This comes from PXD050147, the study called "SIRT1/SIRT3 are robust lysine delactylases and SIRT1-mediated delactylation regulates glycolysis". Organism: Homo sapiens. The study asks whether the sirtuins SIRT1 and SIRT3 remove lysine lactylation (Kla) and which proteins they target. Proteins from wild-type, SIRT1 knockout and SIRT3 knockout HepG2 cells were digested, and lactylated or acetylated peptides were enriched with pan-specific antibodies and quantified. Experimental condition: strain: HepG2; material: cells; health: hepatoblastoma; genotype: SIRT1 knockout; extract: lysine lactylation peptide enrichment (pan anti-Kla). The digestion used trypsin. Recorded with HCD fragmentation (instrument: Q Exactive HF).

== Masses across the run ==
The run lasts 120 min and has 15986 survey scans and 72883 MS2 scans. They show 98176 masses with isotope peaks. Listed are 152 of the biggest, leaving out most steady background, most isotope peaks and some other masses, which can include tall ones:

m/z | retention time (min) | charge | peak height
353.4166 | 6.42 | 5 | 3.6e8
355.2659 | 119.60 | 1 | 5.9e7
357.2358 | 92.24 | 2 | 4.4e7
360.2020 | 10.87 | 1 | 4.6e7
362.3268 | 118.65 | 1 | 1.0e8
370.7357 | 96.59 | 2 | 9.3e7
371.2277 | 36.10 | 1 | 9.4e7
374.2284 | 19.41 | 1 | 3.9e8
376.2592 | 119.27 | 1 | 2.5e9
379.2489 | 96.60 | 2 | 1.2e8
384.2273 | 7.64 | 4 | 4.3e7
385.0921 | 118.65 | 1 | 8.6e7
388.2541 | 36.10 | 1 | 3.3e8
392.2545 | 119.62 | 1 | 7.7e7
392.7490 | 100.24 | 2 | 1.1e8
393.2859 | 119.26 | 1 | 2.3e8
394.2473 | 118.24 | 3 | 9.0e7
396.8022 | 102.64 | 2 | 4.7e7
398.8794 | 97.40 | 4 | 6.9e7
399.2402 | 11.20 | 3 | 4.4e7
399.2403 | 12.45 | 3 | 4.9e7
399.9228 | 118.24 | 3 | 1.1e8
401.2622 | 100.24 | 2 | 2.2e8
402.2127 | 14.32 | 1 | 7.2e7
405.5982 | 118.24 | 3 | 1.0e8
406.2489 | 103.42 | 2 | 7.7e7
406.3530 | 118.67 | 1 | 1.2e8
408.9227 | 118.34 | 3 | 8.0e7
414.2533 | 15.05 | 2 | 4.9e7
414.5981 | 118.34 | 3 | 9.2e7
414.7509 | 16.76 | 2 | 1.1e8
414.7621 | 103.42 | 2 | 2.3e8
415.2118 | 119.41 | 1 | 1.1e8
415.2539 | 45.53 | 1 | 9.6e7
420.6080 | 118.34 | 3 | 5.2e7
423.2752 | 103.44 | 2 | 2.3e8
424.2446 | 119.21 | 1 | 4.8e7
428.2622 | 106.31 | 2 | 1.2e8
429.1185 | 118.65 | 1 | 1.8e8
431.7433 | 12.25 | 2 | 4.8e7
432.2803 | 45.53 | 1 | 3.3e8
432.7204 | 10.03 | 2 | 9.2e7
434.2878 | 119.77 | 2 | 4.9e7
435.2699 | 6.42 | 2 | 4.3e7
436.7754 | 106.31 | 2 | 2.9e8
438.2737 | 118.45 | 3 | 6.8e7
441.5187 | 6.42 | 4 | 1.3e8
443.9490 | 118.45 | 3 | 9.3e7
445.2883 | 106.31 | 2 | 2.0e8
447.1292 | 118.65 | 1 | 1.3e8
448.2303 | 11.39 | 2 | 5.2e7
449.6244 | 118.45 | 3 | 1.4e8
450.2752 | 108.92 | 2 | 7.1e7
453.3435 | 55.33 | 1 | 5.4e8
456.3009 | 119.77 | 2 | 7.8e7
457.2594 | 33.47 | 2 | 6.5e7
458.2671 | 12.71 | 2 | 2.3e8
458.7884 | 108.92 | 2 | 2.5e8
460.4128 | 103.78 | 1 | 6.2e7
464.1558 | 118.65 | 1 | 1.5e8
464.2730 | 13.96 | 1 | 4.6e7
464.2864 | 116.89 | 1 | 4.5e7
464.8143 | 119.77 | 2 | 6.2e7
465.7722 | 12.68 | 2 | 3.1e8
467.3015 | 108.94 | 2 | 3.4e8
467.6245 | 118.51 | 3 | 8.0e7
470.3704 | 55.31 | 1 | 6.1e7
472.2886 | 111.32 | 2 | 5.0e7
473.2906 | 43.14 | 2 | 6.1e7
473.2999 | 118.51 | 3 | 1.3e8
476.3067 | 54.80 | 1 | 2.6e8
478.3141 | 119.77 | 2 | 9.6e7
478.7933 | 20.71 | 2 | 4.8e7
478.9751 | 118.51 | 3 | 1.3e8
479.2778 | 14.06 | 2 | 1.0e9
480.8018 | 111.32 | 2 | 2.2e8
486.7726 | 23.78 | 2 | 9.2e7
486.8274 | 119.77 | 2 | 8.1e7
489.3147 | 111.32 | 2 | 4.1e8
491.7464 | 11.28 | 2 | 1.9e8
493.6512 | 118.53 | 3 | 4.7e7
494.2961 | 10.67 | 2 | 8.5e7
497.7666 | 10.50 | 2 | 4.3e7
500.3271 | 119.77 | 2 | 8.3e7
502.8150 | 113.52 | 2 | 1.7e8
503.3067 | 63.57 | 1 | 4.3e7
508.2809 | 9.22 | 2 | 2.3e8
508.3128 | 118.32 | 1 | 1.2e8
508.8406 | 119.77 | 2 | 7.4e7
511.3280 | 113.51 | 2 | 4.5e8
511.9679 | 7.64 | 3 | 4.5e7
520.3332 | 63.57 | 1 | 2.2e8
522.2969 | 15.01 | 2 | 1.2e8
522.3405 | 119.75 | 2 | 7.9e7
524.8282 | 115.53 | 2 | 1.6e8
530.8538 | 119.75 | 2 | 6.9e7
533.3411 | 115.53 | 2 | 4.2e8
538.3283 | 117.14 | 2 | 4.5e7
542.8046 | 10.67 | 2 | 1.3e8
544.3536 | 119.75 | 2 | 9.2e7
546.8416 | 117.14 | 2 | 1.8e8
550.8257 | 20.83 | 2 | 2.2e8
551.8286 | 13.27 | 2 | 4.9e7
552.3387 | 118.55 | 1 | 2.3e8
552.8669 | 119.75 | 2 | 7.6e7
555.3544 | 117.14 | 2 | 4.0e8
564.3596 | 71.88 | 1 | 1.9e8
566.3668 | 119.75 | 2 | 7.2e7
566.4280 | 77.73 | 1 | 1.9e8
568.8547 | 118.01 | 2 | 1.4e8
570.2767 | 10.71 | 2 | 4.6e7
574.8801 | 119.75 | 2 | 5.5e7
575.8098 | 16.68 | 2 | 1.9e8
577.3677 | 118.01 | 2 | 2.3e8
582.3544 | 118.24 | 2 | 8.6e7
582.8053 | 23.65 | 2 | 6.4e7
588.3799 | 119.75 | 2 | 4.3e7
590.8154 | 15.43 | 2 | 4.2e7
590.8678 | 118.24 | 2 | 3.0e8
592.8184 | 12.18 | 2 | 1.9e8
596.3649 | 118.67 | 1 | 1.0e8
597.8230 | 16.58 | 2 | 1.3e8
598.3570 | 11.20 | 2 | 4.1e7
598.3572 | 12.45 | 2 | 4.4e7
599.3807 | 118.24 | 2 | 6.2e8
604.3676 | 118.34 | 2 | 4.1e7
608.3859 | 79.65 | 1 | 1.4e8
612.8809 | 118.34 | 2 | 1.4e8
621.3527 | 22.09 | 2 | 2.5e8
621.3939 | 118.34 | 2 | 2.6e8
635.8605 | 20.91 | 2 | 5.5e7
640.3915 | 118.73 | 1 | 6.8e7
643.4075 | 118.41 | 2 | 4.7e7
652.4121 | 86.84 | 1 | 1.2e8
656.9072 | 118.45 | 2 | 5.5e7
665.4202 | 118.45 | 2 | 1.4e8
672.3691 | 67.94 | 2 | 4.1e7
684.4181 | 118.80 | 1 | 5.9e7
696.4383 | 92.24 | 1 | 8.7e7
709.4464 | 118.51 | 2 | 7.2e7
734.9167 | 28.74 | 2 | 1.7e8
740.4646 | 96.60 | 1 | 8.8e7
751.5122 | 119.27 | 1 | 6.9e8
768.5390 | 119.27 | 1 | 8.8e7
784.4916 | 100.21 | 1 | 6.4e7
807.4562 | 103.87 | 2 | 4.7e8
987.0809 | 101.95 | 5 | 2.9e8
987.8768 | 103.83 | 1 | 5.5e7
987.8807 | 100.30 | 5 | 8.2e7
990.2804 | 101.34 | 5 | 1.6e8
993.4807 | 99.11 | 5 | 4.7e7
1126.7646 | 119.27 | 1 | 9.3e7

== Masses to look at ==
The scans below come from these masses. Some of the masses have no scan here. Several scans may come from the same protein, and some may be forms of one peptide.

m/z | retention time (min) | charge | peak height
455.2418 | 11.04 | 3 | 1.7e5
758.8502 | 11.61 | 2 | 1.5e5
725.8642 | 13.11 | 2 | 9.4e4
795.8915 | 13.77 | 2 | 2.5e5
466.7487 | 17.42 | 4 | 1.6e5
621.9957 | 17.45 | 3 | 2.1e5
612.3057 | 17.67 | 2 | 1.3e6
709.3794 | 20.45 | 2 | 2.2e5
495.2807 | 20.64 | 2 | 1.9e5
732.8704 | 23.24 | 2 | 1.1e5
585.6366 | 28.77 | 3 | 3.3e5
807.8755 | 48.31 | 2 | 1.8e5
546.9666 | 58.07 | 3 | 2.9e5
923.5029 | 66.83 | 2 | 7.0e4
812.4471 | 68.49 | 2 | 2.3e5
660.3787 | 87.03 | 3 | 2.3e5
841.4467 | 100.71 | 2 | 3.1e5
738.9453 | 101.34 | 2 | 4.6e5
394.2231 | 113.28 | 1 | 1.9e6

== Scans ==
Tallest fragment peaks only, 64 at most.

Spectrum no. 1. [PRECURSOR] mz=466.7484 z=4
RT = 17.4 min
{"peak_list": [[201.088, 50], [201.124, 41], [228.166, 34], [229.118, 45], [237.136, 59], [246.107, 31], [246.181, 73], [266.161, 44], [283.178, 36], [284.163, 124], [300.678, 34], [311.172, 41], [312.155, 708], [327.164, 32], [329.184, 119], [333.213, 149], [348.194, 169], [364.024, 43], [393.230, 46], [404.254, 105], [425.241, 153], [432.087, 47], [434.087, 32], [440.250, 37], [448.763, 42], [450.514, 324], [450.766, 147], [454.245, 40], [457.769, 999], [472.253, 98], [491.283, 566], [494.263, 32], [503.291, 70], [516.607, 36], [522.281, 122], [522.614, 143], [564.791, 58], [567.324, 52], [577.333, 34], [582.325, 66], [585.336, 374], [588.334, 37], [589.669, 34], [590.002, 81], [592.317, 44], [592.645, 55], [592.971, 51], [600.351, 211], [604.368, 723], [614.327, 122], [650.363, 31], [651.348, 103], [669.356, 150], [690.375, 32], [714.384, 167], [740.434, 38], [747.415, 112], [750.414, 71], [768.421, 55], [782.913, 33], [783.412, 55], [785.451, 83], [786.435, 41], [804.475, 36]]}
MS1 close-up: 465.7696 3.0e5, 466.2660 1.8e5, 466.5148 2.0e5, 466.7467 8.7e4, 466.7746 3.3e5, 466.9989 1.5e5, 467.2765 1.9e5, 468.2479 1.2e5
ID: AEVHK[Lactyl]VSRPENEQLR
Certainty: 0.40
From: Protein LSM14 homolog A (LSM14A, Q8ND56), if the peptide is right
Peak assignments: 564.791 (y9++); 614.327 (y10++); 714.384 (y11++); 782.913 (y12++); 522.281 (y12+++); 201.088 (b2); 522.614 (y12+++ 13C); 783.412 (y12++ 13C)

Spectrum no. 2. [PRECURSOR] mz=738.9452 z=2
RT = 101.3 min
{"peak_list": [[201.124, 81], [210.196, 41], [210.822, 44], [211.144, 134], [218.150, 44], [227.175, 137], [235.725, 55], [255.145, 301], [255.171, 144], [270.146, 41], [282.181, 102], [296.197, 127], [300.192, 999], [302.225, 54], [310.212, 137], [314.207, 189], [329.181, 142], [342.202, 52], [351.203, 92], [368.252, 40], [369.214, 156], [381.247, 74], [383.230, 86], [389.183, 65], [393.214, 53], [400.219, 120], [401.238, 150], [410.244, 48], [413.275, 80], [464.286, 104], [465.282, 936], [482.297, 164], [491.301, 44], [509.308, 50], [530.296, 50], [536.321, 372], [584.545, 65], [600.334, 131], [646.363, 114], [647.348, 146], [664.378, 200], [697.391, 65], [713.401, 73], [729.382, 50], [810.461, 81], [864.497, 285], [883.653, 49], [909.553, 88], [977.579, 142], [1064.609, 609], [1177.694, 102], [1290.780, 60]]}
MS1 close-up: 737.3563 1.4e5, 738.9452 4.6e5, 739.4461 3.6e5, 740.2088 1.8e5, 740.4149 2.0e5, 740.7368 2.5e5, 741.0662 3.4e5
ID: SVLISLK[Lactyl]QAPLVH
Certainty: 0.75
From: Clathrin light chain A (CLTA, P09496), if the peptide is right
Peak assignments: 255.145 (y2); 465.282 (y4); 536.321 (y5); 664.378 (y6); 864.497 (y7); 977.579 (y8); 1064.609 (y9); 1177.694 (y10); 1290.780 (y11); 300.192 (b3); 413.275 (b4); 647.348 (y6-NH3); 282.181 (b3-H2O); 482.297 (b5-H2O); 201.124 (internal-IS); 211.144 (internal-PL); 227.175 (internal-LI); 310.212 (internal-PLV); 314.207 (internal-LK[Lactyl]); 329.181 (internal-K[Lactyl]Q); 381.247 (internal-APLV); 383.230 (internal-SLK[Lactyl]-H2O); 400.219 (internal-K[Lactyl]QA); 401.238 (internal-SLK[Lactyl])

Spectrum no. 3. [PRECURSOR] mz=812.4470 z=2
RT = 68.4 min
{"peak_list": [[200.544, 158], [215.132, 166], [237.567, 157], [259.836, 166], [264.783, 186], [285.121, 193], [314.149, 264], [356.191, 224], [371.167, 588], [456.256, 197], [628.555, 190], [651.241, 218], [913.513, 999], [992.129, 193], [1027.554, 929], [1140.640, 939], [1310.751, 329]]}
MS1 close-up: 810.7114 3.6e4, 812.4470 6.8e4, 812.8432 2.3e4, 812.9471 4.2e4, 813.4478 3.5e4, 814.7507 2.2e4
ID: NAQGIINPIEAK[Lactyl]QR
Certainty: 0.40
From: Tuftelin-interacting protein 11 (TFIP11, Q9UBB9), if the peptide is right
Peak assignments: 913.513 (y7); 1027.554 (y8); 1140.640 (y9); 1310.751 (y11); 314.149 (b3); 371.167 (b4)

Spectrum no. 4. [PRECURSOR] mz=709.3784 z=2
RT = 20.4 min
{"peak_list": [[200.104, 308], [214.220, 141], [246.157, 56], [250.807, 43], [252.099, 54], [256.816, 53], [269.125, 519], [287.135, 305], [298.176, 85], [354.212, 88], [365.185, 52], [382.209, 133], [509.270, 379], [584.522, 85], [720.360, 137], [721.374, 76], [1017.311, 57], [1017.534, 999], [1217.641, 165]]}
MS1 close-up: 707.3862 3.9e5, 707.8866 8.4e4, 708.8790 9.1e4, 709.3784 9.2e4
ID: AQSLPK[Lactyl]TSASQAR at M+1
Certainty: 0.40
From: Smoothelin (SMTN, P53814), if the peptide is right
Peak assignments: 246.157 (y2); 720.360 (y7); 1017.534 (y9); 509.270 (y9++); 1217.641 (y11); 200.104 (b2); 287.135 (b3); 269.125 (b3-H2O); 382.209 (b4-H2O); 298.176 (internal-PK[Lactyl])

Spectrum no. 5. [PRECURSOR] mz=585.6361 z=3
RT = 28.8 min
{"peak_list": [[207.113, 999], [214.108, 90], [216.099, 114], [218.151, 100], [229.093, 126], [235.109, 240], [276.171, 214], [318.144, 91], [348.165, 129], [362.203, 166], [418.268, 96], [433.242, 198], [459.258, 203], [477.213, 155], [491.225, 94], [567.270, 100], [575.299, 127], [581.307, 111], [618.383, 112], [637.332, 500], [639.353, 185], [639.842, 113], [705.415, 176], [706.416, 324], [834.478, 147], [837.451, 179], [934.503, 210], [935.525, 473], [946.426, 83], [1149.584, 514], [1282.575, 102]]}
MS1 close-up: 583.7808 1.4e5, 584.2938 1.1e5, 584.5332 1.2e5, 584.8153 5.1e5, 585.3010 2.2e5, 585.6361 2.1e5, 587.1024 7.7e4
ID: TGGNFKPSQK[Lactyl]GFAGGTK at M+1
Certainty: 0.40
From: Tuftelin-interacting protein 11 (TFIP11, Q9UBB9), if the peptide is right
Peak assignments: 362.203 (y4); 433.242 (y5); 637.332 (y7); 837.451 (y8); 1149.584 (y11); 575.299 (y11++); 639.353 (y12++); 216.099 (b3); 477.213 (b5); 229.093 (internal-GGN)

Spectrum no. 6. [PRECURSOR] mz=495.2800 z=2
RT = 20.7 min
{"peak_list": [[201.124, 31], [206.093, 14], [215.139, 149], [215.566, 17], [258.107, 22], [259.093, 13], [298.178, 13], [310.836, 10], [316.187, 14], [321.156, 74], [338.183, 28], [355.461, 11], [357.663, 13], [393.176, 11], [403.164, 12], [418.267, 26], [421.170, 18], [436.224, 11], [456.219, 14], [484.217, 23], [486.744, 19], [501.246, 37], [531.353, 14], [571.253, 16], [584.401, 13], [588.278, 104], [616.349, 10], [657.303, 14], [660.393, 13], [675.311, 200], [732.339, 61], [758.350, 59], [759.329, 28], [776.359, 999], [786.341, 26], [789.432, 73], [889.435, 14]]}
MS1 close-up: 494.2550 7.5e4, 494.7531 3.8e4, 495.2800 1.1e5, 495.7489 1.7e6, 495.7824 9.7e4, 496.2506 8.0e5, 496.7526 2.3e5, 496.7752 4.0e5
ID: TVEELK[Lactyl]AK
Certainty: 0.25
Close rivals: TVEELKAK[Lactyl] [0.15]
The fragments leave the site open.
From: Tuftelin-interacting protein 11 (TFIP11, Q9UBB9), if the peptide is right
Peak assignments (first sequence): 418.267 (y3); 531.353 (y4); 660.393 (y5); 789.432 (y6); 201.124 (b2)

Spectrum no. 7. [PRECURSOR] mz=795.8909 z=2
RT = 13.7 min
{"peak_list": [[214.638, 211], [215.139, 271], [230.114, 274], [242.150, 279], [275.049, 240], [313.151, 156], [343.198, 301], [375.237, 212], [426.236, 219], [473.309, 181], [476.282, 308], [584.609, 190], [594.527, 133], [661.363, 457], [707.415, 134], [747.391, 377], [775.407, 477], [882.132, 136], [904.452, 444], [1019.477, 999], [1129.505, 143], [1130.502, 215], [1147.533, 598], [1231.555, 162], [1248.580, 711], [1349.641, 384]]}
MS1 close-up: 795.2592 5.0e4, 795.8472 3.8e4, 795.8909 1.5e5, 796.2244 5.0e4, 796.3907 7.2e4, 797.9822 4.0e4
ID: GALTTQDENGQTK[Lactyl]R
Certainty: 0.90
From: A-kinase anchor protein 8-like (AKAP8L, Q9ULX6)
Peak assignments: 375.237 (y2); 476.282 (y3); 661.363 (y5); 775.407 (y6); 904.452 (y7); 1019.477 (y8); 1147.533 (y9); 1248.580 (y10); 1349.641 (y11); 242.150 (b3); 343.198 (b4); 1130.502 (y9-NH3); 1231.555 (y10-NH3); 426.236 (b5-H2O); 215.139 (internal-LT); 230.114 (internal-TQ)

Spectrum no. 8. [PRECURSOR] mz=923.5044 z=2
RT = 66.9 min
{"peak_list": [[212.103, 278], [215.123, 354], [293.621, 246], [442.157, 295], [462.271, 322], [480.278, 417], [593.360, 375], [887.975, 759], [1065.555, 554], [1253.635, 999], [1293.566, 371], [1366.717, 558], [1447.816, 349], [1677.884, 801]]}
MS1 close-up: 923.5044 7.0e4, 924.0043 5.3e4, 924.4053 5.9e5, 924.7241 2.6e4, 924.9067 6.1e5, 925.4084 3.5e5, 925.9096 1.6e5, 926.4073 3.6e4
ID: unknown

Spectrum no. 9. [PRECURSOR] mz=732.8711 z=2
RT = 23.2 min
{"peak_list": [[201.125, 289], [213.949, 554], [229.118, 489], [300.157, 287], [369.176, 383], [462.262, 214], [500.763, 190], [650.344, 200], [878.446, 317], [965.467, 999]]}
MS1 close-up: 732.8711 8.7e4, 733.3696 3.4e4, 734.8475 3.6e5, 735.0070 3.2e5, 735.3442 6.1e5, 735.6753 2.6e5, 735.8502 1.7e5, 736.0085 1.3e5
ID: LDASISNNSTSK[Lactyl]R
Certainty: 0.85
From: Ski-like protein (SKIL, P12757)
Peak assignments: 462.262 (y3); 650.344 (y5); 878.446 (y7); 965.467 (y8); 229.118 (b2); 300.157 (b3); 369.176 (b4-H2O); 201.125 (a2)

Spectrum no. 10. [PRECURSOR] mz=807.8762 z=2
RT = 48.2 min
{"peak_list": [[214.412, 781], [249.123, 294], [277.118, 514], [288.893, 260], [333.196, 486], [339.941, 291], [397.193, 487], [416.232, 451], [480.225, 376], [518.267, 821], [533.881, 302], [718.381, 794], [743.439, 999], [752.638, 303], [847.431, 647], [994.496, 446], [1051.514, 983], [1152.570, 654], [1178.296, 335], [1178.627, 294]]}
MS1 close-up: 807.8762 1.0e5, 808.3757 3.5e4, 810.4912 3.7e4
ID: GEFETGFEK[Lactyl]GGQTR
Certainty: 0.40
From: Eukaryotic peptide chain release factor GTP-binding subunit ERF3A (GSPT1, P15170) (or a close relative), if the peptide is right
Peak assignments: 518.267 (y5); 718.381 (y6); 847.431 (y7); 994.496 (y8); 1051.514 (y9); 1152.570 (y10); 249.123 (internal-EF-CO); 277.118 (internal-EF)

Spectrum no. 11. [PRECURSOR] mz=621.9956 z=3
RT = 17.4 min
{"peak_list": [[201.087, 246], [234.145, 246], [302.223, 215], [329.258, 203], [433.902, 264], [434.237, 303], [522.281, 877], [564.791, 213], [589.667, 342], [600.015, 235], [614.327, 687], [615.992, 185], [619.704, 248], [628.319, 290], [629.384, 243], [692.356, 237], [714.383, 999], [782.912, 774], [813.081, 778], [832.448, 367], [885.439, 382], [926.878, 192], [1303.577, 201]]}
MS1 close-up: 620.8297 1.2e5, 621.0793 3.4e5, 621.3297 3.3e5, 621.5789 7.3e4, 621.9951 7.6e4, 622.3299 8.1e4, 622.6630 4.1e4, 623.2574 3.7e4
ID: AEVHK[Lactyl]VSRPENEQLR
Certainty: 0.40
From: Protein LSM14 homolog A (LSM14A, Q8ND56), if the peptide is right
Peak assignments: 885.439 (y7); 564.791 (y9++); 614.327 (y10++); 714.383 (y11++); 782.912 (y12++); 522.281 (y12+++); 832.448 (y13++); 201.087 (b2); 615.992 (p-H2O+++)

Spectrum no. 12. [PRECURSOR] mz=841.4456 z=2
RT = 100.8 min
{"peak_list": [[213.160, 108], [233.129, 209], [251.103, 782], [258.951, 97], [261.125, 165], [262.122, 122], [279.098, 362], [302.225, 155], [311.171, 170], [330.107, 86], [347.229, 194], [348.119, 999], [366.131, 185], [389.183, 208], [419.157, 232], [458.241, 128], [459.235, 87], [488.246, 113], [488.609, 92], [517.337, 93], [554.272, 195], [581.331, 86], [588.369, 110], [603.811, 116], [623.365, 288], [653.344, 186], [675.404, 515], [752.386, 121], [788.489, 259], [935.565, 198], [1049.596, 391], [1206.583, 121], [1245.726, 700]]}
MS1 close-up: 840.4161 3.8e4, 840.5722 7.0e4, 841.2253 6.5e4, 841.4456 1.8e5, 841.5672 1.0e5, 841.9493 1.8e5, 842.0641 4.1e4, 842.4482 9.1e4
ID: DYSAPVNFISAGLK[Lactyl]K
Certainty: 0.70
From: Tuftelin-interacting protein 11 (TFIP11, Q9UBB9), if the peptide is right
Peak assignments: 347.229 (y2); 517.337 (y4); 588.369 (y5); 675.404 (y6); 788.489 (y7); 935.565 (y8); 1049.596 (y9); 1245.726 (y11); 623.365 (y11++); 279.098 (b2); 366.131 (b3); 348.119 (b3-H2O); 419.157 (b4-H2O); 251.103 (a2); 311.171 (internal-PVN); 458.241 (internal-PVNF)

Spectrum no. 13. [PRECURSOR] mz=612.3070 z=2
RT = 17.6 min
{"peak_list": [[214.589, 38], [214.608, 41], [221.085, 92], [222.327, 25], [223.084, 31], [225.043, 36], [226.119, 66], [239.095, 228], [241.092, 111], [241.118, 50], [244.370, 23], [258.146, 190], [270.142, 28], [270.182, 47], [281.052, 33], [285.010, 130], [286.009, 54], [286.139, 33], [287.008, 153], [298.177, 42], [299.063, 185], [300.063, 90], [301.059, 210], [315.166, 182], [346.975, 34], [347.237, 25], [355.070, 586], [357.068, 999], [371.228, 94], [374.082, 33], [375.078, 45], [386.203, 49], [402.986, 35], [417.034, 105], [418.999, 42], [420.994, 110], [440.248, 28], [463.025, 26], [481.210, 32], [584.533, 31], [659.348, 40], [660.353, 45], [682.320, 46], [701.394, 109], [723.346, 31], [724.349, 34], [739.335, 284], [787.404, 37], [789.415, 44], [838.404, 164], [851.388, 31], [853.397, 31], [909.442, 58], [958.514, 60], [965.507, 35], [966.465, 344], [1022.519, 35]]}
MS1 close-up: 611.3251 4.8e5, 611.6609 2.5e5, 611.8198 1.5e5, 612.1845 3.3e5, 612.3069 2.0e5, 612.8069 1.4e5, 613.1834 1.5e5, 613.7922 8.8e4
ID: GK[Lactyl]GAVGAYGSER
Certainty: 0.40
From: Tuftelin-interacting protein 11 (TFIP11, Q9UBB9), if the peptide is right
Peak assignments: 682.320 (y6); 739.335 (y7); 838.404 (y8); 909.442 (y9); 966.465 (y10); 258.146 (b2); 315.166 (b3); 386.203 (b4); 241.118 (b2-NH3)

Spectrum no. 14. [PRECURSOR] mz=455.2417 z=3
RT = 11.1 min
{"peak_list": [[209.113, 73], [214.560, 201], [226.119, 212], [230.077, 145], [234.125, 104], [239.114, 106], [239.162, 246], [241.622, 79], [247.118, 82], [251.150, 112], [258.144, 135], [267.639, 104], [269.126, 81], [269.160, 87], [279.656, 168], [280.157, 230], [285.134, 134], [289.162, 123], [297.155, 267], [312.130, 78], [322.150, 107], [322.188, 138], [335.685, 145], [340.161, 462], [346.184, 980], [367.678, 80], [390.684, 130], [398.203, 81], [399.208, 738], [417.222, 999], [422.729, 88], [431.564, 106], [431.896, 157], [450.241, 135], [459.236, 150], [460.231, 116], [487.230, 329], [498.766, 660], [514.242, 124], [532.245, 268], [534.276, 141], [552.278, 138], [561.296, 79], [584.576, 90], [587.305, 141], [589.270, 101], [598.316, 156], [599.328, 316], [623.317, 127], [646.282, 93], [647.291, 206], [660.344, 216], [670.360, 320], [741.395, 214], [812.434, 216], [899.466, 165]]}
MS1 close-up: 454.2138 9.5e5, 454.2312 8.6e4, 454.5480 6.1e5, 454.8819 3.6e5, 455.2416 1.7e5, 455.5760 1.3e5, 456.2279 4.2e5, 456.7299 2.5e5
ID: APGAAPSAAAK[Lactyl]SHR
Certainty: 0.90
From: Krueppel-like factor 16 (KLF16, Q9BXK1)
Peak assignments: 399.208 (y3); 599.328 (y4); 670.360 (y5); 335.685 (y5++); 741.395 (y6); 812.434 (y7); 899.466 (y8); 450.241 (y8++); 498.766 (y9++); 534.276 (y10++); 598.316 (y12++); 431.564 (y13+++); 226.119 (b3); 297.155 (b4); 552.278 (b7); 623.317 (b8); 398.203 (y7-NH3++); 561.296 (y11-NH3++); 269.160 (a4); 431.896 (y13+++ 13C)

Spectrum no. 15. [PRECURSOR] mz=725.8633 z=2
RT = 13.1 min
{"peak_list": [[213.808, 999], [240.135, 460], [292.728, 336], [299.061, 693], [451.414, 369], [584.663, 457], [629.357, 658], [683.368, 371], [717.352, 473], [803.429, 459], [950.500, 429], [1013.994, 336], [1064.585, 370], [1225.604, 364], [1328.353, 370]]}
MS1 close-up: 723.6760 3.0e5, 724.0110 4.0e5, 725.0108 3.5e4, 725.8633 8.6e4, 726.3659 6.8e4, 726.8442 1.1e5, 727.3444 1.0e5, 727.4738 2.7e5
ID: KEENFSSPK[Lactyl]NAK
Certainty: 0.40
From: Structural maintenance of chromosomes protein 6 (SMC6, Q96SB8), if the peptide is right
Peak assignments: 629.357 (y5); 803.429 (y7); 950.500 (y8); 240.135 (b2-H2O); 717.352 (p-NH3++)

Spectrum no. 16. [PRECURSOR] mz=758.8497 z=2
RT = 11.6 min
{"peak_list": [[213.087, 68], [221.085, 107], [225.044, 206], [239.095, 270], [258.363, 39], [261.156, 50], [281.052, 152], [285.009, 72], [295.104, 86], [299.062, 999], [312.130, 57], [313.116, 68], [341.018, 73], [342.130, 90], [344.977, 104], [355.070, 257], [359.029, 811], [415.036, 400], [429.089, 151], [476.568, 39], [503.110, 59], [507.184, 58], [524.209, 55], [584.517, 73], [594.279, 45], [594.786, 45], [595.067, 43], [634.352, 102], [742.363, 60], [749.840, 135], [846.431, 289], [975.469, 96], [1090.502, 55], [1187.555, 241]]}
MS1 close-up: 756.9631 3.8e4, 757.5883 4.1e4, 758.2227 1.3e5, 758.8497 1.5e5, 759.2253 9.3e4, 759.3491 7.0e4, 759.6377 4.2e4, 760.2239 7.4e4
ID: QGGSPDEPDSK[Lactyl]ATR
Certainty: 0.35
From: A-kinase anchor protein 8-like (AKAP8L, Q9ULX6), if the peptide is right
Peak assignments: 634.352 (y5); 846.431 (y7); 975.469 (y8); 1090.502 (y9); 1187.555 (y10); 594.279 (y10++); 312.130 (b4-H2O); 313.116 (b4-NH3); 524.209 (b6-H2O); 749.840 (p-H2O++); 342.130 (internal-PDE); 594.786 (y10++ 13C)

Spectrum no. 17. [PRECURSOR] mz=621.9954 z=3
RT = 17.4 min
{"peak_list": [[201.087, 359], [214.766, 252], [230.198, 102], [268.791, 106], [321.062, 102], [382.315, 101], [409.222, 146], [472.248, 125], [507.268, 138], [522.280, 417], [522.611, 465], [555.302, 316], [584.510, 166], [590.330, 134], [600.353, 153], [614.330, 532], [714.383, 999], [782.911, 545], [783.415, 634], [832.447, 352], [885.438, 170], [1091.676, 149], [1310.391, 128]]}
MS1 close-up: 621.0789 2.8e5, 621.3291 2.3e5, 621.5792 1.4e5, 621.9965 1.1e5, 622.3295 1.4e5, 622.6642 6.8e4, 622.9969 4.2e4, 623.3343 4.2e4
ID: AEVHK[Lactyl]VSRPENEQLR
Certainty: 0.40
From: Protein LSM14 homolog A (LSM14A, Q8ND56), if the peptide is right
Peak assignments: 885.438 (y7); 614.330 (y10++); 714.383 (y11++); 782.911 (y12++); 522.280 (y12+++); 832.447 (y13++); 555.302 (y13+++); 201.087 (b2); 522.611 (y12+++ 13C); 783.415 (y12++ 13C)

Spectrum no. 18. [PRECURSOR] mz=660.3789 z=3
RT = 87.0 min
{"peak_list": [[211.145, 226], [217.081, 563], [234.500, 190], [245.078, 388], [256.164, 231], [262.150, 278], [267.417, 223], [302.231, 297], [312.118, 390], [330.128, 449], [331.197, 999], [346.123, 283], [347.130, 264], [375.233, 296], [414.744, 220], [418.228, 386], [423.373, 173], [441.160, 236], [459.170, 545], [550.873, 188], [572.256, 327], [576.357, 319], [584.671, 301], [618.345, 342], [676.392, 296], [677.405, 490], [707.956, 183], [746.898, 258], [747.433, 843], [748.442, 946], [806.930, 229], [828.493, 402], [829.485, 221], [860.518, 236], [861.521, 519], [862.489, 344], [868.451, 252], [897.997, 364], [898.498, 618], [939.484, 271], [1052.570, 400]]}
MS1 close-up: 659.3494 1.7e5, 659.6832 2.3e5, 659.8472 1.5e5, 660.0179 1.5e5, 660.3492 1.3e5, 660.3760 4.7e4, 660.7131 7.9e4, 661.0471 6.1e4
ID: LAALK[Lactyl]RPDDVPLSLSPSK
Certainty: 0.40
From: Leucine-rich repeat and WD repeat-containing protein 1 (LRWD1, Q9UFC0), if the peptide is right
Peak assignments: 331.197 (y3); 418.228 (y4); 618.345 (y6); 414.744 (y8++); 862.489 (y15++); 897.997 (y16++); 256.164 (b3); 1052.570 (b9); 330.128 (internal-DDV); 898.498 (y16++ 13C)

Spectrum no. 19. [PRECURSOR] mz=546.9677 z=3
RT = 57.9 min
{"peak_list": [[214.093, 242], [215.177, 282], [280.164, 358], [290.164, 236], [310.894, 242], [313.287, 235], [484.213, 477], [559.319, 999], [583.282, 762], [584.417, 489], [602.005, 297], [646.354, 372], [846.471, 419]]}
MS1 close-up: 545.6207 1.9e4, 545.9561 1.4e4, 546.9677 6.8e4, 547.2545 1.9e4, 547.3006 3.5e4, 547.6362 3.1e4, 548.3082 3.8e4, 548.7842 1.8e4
ID: RPDDVPLSLSPSK[Lactyl]R
Certainty: 0.40
From: Leucine-rich repeat and WD repeat-containing protein 1 (LRWD1, Q9UFC0), if the peptide is right
Peak assignments: 559.319 (y4); 280.164 (y4++); 646.354 (y5); 846.471 (y7); 484.213 (b4); 583.282 (b5)

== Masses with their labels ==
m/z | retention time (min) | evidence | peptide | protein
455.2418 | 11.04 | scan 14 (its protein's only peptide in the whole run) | APGAAPSAAAK[Lactyl]SHR | KLF16 (rests on one peptide)
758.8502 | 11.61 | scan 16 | QGGSPDEPDSK[Lactyl]ATR (only a guess) | AKAP8L, if the peptide is right
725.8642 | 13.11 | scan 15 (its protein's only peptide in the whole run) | KEENFSSPK[Lactyl]NAK (only a guess) | SMC6, if the peptide is right (rests on one peptide)
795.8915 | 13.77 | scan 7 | GALTTQDENGQTK[Lactyl]R | AKAP8L
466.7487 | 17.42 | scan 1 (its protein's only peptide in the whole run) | AEVHK[Lactyl]VSRPENEQLR (only a guess) | LSM14A, if the peptide is right (rests on one peptide)
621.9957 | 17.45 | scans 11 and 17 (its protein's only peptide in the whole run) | AEVHK[Lactyl]VSRPENEQLR (only a guess) | LSM14A, if the peptide is right (rests on one peptide)
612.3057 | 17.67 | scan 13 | GK[Lactyl]GAVGAYGSER (only a guess) | TFIP11, if the peptide is right
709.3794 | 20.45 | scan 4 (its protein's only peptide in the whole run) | AQSLPK[Lactyl]TSASQAR at M+1 (only a guess) | SMTN, if the peptide is right (rests on one peptide)
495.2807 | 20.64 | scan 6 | TVEELK[Lactyl]AK (only a guess) | TFIP11, if the peptide is right
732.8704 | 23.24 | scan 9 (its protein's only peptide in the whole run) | LDASISNNSTSK[Lactyl]R | SKIL (rests on one peptide)
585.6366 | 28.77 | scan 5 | TGGNFKPSQK[Lactyl]GFAGGTK at M+1 (only a guess) | TFIP11, if the peptide is right
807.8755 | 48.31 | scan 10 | GEFETGFEK[Lactyl]GGQTR (only a guess) | GSPT1 (or a close relative), if the peptide is right
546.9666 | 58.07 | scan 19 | RPDDVPLSLSPSK[Lactyl]R (only a guess) | LRWD1, if the peptide is right
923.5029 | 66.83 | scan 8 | unassigned | -
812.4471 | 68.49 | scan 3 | NAQGIINPIEAK[Lactyl]QR (only a guess) | TFIP11, if the peptide is right
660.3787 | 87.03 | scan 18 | LAALK[Lactyl]RPDDVPLSLSPSK (only a guess) | LRWD1, if the peptide is right
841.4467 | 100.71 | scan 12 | DYSAPVNFISAGLK[Lactyl]K (uncertain) | TFIP11, if the peptide is right
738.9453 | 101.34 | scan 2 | SVLISLK[Lactyl]QAPLVH (uncertain) | CLTA, if the peptide is right
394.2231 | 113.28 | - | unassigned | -